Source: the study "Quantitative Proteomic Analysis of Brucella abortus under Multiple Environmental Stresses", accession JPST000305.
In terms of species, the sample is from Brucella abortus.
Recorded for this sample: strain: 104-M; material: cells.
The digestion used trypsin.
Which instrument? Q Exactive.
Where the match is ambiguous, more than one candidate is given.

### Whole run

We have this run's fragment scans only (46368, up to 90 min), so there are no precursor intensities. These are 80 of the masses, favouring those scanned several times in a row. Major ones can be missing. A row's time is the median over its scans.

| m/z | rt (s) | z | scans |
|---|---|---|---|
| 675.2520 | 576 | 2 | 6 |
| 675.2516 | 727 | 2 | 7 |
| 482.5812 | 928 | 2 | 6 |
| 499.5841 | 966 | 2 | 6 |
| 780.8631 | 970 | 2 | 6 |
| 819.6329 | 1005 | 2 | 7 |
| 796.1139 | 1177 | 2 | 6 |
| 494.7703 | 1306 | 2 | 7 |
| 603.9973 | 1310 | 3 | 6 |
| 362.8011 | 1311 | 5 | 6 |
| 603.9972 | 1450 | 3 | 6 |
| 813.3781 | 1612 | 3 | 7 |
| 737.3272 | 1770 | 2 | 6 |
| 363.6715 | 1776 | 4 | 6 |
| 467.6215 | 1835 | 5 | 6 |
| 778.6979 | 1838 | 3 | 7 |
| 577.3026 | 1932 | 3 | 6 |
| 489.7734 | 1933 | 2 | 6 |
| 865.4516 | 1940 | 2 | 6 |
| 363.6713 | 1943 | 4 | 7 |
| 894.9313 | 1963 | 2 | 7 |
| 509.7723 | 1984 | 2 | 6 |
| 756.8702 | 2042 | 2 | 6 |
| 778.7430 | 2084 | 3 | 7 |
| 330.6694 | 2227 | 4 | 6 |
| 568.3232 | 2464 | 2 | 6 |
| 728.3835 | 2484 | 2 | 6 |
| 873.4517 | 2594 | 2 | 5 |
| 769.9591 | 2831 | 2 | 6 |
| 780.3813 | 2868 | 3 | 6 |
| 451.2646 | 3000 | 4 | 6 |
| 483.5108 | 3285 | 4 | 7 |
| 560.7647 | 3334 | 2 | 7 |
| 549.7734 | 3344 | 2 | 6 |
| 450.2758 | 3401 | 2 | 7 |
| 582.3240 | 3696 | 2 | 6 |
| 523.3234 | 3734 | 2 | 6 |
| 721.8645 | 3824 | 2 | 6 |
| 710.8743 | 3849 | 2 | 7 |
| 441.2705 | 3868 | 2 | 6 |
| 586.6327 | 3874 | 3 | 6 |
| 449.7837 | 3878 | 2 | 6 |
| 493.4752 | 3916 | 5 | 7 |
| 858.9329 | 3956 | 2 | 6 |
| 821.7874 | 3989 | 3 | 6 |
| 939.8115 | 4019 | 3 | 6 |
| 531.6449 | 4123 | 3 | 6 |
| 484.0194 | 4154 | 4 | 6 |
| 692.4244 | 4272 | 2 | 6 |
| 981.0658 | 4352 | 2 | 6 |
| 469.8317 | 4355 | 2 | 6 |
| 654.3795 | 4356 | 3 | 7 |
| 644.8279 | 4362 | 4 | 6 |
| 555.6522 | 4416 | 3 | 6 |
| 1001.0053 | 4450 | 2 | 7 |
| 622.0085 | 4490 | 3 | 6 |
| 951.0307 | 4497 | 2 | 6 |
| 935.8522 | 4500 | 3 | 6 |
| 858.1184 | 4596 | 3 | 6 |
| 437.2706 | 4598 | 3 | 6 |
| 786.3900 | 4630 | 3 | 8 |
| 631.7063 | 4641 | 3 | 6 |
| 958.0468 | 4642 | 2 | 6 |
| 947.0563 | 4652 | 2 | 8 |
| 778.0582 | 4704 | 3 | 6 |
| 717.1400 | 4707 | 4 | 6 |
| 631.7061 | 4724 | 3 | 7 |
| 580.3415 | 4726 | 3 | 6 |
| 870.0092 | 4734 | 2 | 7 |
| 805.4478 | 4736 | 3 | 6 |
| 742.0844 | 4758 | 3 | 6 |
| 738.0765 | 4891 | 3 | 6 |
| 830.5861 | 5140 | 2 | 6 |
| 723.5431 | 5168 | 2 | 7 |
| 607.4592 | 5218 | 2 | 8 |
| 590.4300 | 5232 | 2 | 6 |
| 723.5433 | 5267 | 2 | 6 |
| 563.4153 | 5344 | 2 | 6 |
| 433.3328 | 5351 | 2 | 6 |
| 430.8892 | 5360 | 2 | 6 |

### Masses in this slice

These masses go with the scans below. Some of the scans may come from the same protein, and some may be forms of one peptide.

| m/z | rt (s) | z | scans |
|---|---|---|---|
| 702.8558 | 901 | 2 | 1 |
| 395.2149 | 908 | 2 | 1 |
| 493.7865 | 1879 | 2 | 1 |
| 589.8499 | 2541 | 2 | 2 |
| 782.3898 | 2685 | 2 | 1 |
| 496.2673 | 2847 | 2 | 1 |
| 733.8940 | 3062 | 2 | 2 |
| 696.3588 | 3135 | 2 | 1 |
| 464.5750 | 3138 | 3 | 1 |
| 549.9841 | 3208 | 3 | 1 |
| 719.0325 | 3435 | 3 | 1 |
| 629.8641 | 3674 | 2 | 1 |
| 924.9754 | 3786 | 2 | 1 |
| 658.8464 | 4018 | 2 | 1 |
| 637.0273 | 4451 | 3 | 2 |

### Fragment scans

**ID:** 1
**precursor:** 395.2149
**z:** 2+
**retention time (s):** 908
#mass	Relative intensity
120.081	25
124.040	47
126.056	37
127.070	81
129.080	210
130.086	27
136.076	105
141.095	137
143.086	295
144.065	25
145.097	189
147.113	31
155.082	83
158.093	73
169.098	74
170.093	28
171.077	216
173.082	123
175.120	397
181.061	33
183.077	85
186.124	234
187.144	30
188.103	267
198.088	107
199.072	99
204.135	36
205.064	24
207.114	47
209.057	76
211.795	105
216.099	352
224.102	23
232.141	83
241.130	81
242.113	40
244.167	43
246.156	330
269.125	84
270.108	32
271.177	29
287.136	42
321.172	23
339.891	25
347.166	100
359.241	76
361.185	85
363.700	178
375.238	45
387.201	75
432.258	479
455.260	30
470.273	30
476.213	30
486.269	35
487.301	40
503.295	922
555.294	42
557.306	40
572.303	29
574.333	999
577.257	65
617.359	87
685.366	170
Best candidate: NTAAGSLR, probability 99%
Peak annotations: y1-NH3 = 158.093; y1 = 175.120; a2 = 188.103; b2-H2O = 198.088; b2-NH3 = 199.072; b2 = 216.099; b3-H2O = 269.125; b3-NH3 = 270.108; y2-NH3 = 271.177; b3 = 287.136; y3 = 375.238; y4 = 432.258; y5-NH3 = 486.269; y5 = 503.295; y6-NH3 = 557.306; y6 = 574.333

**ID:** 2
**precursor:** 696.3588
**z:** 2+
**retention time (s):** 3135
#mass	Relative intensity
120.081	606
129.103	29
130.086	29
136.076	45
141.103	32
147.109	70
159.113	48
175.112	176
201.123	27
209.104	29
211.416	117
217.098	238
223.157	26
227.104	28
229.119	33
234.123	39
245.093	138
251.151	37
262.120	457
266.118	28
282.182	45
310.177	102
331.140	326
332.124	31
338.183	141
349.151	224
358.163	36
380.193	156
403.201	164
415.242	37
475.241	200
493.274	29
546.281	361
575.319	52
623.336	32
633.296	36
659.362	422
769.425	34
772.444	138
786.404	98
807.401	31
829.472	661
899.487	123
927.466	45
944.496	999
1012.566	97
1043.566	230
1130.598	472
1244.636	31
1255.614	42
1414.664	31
Best candidate: FNSVDGLLAHYR, probability 99%
Peak annotations: imm(F) = 120.081; imm(Y) = 136.076; internal-AH = 209.104; a2 = 234.123; b2-NH3 = 245.093; b2 = 262.120; b3-H2O = 331.140; b3-NH3 = 332.124; y2 = 338.183; b3 = 349.151; y7++ = 415.242; y3 = 475.241; y4 = 546.281; y5 = 659.362; y6 = 772.444; y7 = 829.472; y8-NH3 = 927.466; y8 = 944.496; y9 = 1043.566; y10 = 1130.598; y11 = 1244.636
Another precursor seems to contribute: IEHLLYLAEYK/2 at m/z 696.38, with y2 = 310.177; b3 = 380.193; b4 = 493.274; b6 = 769.425; y6 = 786.404; y7 = 899.487

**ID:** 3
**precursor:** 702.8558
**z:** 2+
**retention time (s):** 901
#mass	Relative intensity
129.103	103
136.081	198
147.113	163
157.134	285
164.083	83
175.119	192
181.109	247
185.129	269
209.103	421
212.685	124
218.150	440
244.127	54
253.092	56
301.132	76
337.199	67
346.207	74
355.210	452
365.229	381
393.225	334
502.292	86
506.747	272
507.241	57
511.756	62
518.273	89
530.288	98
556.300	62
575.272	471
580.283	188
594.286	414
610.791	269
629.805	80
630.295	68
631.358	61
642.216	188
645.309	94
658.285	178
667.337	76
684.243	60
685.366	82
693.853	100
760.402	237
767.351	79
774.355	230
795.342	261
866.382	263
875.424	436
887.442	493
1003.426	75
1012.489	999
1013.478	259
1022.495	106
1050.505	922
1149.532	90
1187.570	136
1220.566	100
Best candidate: AIAHHDELYHAK, probability 99%
Peak annotations: y1-H2O = 129.103; y1 = 147.113; a2 = 157.134; internal-AH-CO = 181.109; b2 = 185.129; internal-AH = 209.103; y2 = 218.150; internal-HD = 253.092; internal-YH = 301.132; y3-H2O = 337.199; y3 = 355.210; a4 = 365.229; b4 = 393.225; a5 = 502.292; y8++ = 506.747; y4 = 518.273; b5 = 530.288; y9++ = 575.272; b10++ = 594.286; y10++ = 610.791; b11++ = 629.805; y5 = 631.358; b6 = 645.309; y11++ = 667.337; parent-H2O++ = 693.853; y6 = 760.402; b7 = 774.355; y7 = 875.424; b8 = 887.442; y8 = 1012.489; b9 = 1050.505; b10 = 1187.570

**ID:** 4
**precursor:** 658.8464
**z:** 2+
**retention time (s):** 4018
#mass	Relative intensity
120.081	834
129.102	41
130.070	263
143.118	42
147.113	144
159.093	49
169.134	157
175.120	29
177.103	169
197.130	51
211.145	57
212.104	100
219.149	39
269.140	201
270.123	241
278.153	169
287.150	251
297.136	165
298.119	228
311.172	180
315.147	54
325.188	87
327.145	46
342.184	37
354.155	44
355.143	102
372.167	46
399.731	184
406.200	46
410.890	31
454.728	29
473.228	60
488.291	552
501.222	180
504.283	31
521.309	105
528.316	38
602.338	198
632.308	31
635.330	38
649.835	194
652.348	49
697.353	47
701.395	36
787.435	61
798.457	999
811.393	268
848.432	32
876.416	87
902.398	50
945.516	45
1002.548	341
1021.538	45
Best candidate: QWGFPVNPLMK, probability 99%
Peak annotations: imm(F) = 120.081; y1-H2O = 129.102; y1 = 147.113; imm(W) = 159.093; internal-PV-CO = 169.134; internal-PV = 197.130; internal-PL = 211.145; internal-NP = 212.104; y2 = 278.153; a2 = 287.150; b2-H2O = 297.136; b2-NH3 = 298.119; internal-PVN = 311.172; b2 = 315.147; internal-NPL = 325.188; internal-PLM = 342.184; b3-H2O = 354.155; b3-NH3 = 355.143; b3 = 372.167; y7++ = 399.731; y4 = 488.291; b4-H2O = 501.222; internal-PVNPL = 521.309; y5 = 602.338; parent-H2O++ = 649.835; internal-PVNPLM = 652.348; b6-H2O = 697.353; y6 = 701.395; y7 = 798.457; b7-H2O = 811.393; y8 = 945.516; y9 = 1002.548; b9-H2O = 1021.538

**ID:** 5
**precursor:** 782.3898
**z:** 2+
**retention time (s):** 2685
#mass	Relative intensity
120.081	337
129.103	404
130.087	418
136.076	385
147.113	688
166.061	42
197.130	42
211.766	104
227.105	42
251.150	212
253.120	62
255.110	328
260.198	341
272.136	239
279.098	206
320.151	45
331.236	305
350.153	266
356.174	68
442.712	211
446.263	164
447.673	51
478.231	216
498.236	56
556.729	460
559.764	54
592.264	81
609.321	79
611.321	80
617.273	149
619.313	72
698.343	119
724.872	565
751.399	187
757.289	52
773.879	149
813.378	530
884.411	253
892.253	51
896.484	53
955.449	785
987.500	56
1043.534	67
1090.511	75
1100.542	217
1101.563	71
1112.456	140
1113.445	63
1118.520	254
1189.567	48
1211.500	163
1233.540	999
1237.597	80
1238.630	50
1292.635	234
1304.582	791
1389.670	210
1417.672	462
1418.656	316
Best candidate: DRPEISDAAYDALK, probability 99%
Peak annotations: y1-H2O = 129.103; y1-NH3 = 130.087; imm(Y) = 136.076; y1 = 147.113; internal-PE = 227.105; b2-NH3 = 255.110; y2 = 260.198; b2 = 272.136; internal-YD = 279.098; y3 = 331.236; b8++ = 442.712; y4 = 446.263; b9++ = 478.231; b4 = 498.236; b10++ = 559.764; y5 = 609.321; b5 = 611.321; b11++ = 617.273; b6 = 698.343; y13++ = 724.872; y7 = 751.399; parent-NH3++ = 773.879; b7 = 813.378; b8 = 884.411; b9 = 955.449; b10 = 1118.520; b11 = 1233.540; y12 = 1292.635; b12 = 1304.582; a13 = 1389.670; b13 = 1417.672

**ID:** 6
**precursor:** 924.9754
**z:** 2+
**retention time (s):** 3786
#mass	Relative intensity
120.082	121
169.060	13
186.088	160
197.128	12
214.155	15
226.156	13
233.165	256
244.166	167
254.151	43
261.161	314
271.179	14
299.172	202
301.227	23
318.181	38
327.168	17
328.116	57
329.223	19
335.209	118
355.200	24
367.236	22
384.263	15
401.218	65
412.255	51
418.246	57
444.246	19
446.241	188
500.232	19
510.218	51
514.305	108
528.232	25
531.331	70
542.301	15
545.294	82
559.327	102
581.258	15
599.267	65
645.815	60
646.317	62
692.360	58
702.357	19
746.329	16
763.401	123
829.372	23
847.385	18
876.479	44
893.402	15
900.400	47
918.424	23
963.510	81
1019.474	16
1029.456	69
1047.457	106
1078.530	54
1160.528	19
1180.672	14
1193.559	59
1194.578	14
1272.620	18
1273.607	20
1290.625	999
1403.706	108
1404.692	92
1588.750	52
Best candidate: FLGQLPDDSIAFTAEPK, probability 99%
Peak annotations: imm(F) = 120.082; internal-GQ = 186.088; y2-H2O = 226.156; a2 = 233.165; y2 = 244.166; b2 = 261.161; internal-LGQ = 299.172; b3 = 318.181; internal-PDD = 328.116; y3-H2O = 355.200; internal-LGQL = 412.255; a4 = 418.246; y4 = 444.246; b4 = 446.241; internal-PDDSI = 528.232; a5 = 531.331; b5-NH3 = 542.301; y5 = 545.294; b5 = 559.327; internal-PDDSIA = 599.267; y12++ = 645.815; y12++ isotope = 646.317; y6 = 692.360; y13++ = 702.357; y7 = 763.401; y8 = 876.479; y9 = 963.510; y10 = 1078.530; y11 = 1193.559; y12-H2O = 1272.620; y12-NH3 = 1273.607; y12 = 1290.625; y13 = 1403.706; b15-NH3 = 1588.750

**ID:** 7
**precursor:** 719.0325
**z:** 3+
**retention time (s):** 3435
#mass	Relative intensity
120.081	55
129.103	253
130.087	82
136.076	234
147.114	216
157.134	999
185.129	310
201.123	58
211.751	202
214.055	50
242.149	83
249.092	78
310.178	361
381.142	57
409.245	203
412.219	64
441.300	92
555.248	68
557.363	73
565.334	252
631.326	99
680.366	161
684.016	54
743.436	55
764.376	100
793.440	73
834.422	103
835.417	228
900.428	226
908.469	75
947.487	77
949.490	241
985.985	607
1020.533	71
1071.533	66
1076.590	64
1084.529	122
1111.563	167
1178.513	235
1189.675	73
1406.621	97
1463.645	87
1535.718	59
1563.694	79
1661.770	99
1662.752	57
Best candidate: AIGMERPTLDYDIDGVVYK, probability 99%
Peak annotations: y1-H2O = 129.103; y1-NH3 = 130.087; imm(Y) = 136.076; y1 = 147.114; a2 = 157.134; b2 = 185.129; b3 = 242.149; y2 = 310.178; y3 = 409.245; y5 = 565.334; y6 = 680.366; y7 = 793.440; y8 = 908.469; y17++ = 985.985; y9 = 1071.533; b10 = 1084.529

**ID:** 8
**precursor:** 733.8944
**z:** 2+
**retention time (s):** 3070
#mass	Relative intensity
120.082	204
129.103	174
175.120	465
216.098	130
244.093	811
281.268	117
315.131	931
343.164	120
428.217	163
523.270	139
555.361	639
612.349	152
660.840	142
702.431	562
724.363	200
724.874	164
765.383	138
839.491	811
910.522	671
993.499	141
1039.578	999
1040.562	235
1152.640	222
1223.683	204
Best candidate: NEAIEAHFPALVR, probability 99%
Peak annotations: imm(F) = 120.082; y1 = 175.120; a2 = 216.098; b2 = 244.093; b3 = 315.131; b4 = 428.217; y5 = 555.361; y11++ = 612.349; y6 = 702.431; y7 = 839.491; y8 = 910.522; y9 = 1039.578; y10 = 1152.640; y11 = 1223.683

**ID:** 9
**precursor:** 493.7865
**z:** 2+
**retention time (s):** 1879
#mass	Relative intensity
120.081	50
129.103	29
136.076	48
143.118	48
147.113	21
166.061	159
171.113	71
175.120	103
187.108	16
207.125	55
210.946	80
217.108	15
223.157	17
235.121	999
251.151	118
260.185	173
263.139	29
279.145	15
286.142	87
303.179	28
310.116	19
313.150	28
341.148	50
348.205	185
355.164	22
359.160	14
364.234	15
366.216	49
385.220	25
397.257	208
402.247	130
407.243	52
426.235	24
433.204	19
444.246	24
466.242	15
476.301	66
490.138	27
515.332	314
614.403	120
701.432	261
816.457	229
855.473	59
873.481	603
Best candidate: IGDSVIVQR, probability 99%
Peak annotations: a2 = 143.118; b2 = 171.113; y1 = 175.120; internal-SV = 187.108; b3 = 286.142; y2 = 303.179; b4-H2O = 355.164; y3-NH3 = 385.220; y3 = 402.247; y4 = 515.332; y5 = 614.403; y6 = 701.432; y7 = 816.457; y8-H2O = 855.473; y8 = 873.481

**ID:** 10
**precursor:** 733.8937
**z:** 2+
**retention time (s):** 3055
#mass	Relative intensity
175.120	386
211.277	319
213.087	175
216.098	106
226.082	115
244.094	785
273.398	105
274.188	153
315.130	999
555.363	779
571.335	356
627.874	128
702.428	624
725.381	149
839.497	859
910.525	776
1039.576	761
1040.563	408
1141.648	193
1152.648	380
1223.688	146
The same precursor as scan 8 and at about the same time. The peaks in common include scan 8's y1, y5, y6, y7, y8, y9, y10 and y11.
Best candidate: NEAIEAHFPALVR, probability 99%
Peak annotations: y1 = 175.120; a2 = 216.098; b2-H2O = 226.082; b2 = 244.094; y2 = 274.188; b3 = 315.130; y5 = 555.363; y6 = 702.428; parent-NH3++ = 725.381; y7 = 839.497; y8 = 910.525; y9 = 1039.576; y10 = 1152.648; y11 = 1223.688

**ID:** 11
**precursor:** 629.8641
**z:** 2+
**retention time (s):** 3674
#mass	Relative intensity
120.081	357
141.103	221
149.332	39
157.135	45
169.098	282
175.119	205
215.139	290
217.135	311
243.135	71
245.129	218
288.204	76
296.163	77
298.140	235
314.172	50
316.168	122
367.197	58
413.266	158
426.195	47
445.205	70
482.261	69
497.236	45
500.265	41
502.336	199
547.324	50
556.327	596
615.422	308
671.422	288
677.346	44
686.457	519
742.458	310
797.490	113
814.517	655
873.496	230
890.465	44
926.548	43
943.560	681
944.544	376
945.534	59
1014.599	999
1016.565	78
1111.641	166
Best candidate: FPAEQALTILR, probability 99%
Peak annotations: imm(F) = 120.081; internal-PA-CO = 141.103; internal-PA = 169.098; y1 = 175.119; internal-LT = 215.139; a2 = 217.135; b2 = 245.129; y2 = 288.204; internal-PAE = 298.140; b3 = 316.168; b4 = 445.205; internal-PAEQA = 497.236; y4 = 502.336; y10-H2O++ = 547.324; y10++ = 556.327; y5 = 615.422; y6 = 686.457; y7-NH3 = 797.490; y7 = 814.517; y8 = 943.560; y9 = 1014.599; y10 = 1111.641
Another precursor seems to contribute: EIAAMAGAILAAR/2 at m/z 629.35, with b2 = 243.135; b3 = 314.172; y7 = 671.422; y8 = 742.458; y9 = 873.496; y10 = 944.544

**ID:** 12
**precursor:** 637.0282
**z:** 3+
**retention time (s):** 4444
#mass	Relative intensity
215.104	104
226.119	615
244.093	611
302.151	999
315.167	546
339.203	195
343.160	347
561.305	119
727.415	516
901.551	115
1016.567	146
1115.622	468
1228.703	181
Best candidate: AGDVIPQIVDVVLEEGKK, probability 90%
Peak annotations: internal-DV = 215.104; internal-PQ = 226.119; b3 = 244.093; a4 = 315.167; internal-IPQ = 339.203; b4 = 343.160; y13++ = 727.415; y8 = 901.551; y9 = 1016.567; y10 = 1115.622; y11 = 1228.703

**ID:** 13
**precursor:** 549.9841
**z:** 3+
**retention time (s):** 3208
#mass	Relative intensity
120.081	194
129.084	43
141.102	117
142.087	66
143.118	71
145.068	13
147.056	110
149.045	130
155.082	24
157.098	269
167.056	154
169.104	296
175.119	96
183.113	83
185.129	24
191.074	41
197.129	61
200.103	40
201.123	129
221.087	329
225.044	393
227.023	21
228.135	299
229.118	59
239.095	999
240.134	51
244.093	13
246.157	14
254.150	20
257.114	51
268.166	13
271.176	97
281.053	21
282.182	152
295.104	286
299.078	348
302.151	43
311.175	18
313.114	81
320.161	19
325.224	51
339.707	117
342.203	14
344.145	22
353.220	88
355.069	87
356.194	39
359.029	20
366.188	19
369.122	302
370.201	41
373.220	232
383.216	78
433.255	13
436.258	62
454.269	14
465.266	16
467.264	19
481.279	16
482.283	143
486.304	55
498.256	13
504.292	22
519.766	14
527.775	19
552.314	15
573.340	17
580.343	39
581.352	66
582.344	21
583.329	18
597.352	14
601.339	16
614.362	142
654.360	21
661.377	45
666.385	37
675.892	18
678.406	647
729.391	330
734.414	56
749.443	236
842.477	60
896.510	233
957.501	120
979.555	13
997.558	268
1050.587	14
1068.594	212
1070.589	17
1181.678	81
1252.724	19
Best candidate: VGAAPALATFAPVVHAR, probability 99%
Peak annotations: imm(F) = 120.081; b2 = 157.098; y1 = 175.119; internal-GAA = 200.103; b3 = 228.135; internal-AAP = 240.134; y2 = 246.157; internal-APV = 268.166; internal-PAL = 282.182; internal-ATF-H2O = 302.151; internal-ATF = 320.161; y6++ = 339.707; internal-APAL = 353.220; y3-NH3 = 366.188; y3 = 383.216; internal-PVVH = 433.255; internal-PALAT = 454.269; b6 = 467.264; y4 = 482.283; internal-PVVHA = 504.292; b7 = 580.343; y5 = 581.352; y11-H2O++ = 582.344; internal-PALATF = 601.339; y6-NH3 = 661.377; y13-H2O++ = 666.385; y6 = 678.406; b9-H2O = 734.414; y7 = 749.443; y8 = 896.510; y9-H2O = 979.555; y9 = 997.558; y10-H2O = 1050.587; y10 = 1068.594; y11 = 1181.678; y12 = 1252.724

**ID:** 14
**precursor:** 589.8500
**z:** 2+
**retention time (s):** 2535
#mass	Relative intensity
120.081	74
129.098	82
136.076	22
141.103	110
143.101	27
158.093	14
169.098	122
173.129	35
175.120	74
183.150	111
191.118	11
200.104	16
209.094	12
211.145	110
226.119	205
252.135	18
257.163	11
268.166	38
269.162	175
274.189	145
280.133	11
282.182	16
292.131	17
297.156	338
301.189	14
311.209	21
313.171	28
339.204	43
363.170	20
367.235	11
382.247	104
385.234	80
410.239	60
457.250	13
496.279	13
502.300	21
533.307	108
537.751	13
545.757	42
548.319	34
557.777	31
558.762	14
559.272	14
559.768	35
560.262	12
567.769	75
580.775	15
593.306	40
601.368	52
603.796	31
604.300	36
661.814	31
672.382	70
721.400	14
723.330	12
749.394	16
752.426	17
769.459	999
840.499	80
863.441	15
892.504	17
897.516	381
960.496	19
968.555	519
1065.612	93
Best candidate: LPAGAPAVVEVR, probability 99%
Peak annotations: internal-PA-CO = 141.103; y1-NH3 = 158.093; internal-PA = 169.098; y1 = 175.120; a2 = 183.150; internal-AGA = 200.104; b2 = 211.145; internal-PAG = 226.119; y2-NH3 = 257.163; internal-PAV = 268.166; y2 = 274.189; b3 = 282.182; internal-PAGA = 297.156; a4 = 311.209; b4 = 339.204; internal-PAVV = 367.235; a5 = 382.247; y7++ = 385.234; b5 = 410.239; internal-PAVVE = 496.279; y4 = 502.300; y11++ = 533.307; y5 = 601.368; y7-NH3 = 752.426; y7 = 769.459; y8 = 840.499; y9 = 897.516; y10 = 968.555; y11 = 1065.612

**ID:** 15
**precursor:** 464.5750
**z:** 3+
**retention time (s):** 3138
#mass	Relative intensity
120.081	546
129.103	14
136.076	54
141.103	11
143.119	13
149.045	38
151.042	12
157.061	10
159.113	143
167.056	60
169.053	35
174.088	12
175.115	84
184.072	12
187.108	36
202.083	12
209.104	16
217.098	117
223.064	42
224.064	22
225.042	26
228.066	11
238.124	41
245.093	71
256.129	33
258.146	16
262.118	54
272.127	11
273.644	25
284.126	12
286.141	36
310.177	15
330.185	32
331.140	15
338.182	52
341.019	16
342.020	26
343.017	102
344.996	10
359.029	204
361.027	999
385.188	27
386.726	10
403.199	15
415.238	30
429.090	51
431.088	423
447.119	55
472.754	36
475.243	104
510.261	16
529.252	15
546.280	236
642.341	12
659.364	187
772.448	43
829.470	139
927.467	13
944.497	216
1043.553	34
Same neutral mass as scan 2, in a different charge state and at about the same time. The peaks in common include that scan's y2, y3, y4, y5, y6, y7, y7++ and y8.
Best candidate: FNSVDGLLAHYR, probability 99%
Peak annotations: imm(F) = 120.081; imm(Y) = 136.076; internal-SV-CO = 159.113; internal-NS-CO = 174.088; internal-NS-H2O = 184.072; internal-SV = 187.108; internal-NS = 202.083; internal-AH = 209.104; y3++ = 238.124; b2-NH3 = 245.093; b2 = 262.118; internal-VDG = 272.127; y4++ = 273.644; internal-DGL = 286.141; y5++ = 330.185; b3-H2O = 331.140; y2 = 338.182; y6++ = 386.726; y7++ = 415.238; y8++ = 472.754; y3 = 475.243; y4-NH3 = 529.252; y4 = 546.280; y5-NH3 = 642.341; y5 = 659.364; y6 = 772.448; y7 = 829.470; y8-NH3 = 927.467; y8 = 944.497

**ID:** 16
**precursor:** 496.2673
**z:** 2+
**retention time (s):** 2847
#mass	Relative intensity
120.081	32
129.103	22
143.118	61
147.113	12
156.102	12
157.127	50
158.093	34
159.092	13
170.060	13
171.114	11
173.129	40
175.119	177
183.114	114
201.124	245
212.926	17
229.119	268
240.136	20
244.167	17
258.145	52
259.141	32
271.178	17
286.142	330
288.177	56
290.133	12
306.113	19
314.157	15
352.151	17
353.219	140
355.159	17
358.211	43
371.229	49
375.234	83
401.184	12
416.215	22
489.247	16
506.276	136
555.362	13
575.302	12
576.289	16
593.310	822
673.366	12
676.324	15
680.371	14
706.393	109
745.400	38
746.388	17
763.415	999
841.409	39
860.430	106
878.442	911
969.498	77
Best candidate: IDGLSMSIR, probability 99%
Peak annotations: internal-GL-CO = 143.118; y1-NH3 = 158.093; internal-GL = 171.114; y1 = 175.119; a2 = 201.124; b2 = 229.119; a3 = 258.145; y2-NH3 = 271.178; b3 = 286.142; internal-SMS = 306.113; y3-NH3 = 358.211; y3 = 375.234; y4-NH3 = 489.247; y4 = 506.276; y5-H2O = 575.302; y5 = 593.310; y6 = 706.393; y7-H2O = 745.400; y7-NH3 = 746.388; y7 = 763.415; y8-H2O = 860.430; y8 = 878.442

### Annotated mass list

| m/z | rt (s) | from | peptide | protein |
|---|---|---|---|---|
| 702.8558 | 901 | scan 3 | AIAHHDELYHAK | ligA |
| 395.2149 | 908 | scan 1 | NTAAGSLR | ligA |
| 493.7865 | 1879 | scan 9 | IGDSVIVQR | ligA |
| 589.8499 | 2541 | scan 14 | LPAGAPAVVEVR | ligA |
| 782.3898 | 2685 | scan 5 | DRPEISDAAYDALK | ligA |
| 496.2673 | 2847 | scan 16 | IDGLSMSIR | ligA |
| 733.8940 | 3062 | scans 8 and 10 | NEAIEAHFPALVR | ligA |
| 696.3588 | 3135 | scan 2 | FNSVDGLLAHYR | ligA |
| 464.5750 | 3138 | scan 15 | FNSVDGLLAHYR | ligA |
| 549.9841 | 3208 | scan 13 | VGAAPALATFAPVVHAR | ligA |
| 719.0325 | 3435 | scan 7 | AIGMERPTLDYDIDGVVYK | ligA |
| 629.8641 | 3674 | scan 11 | FPAEQALTILR | ligA |
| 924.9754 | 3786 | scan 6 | FLGQLPDDSIAFTAEPK | ligA |
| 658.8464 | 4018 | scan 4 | QWGFPVNPLMK | ligA |
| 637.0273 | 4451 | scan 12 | AGDVIPQIVDVVLEEGKK | ligA |

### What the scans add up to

- Scans 1, 2, 3, 4, 5, 6, 7, 8, 9, 10, 11, 12, 13, 14, 15 and 16: 14 peptides of DNA ligase (ligA, Q57C89). These scans cover residues 24-49, 52-64, 72-88, 112-137, 172-183, 213-220, 259-269, 271-301, 326-336 and 393-419 of its 719 residues.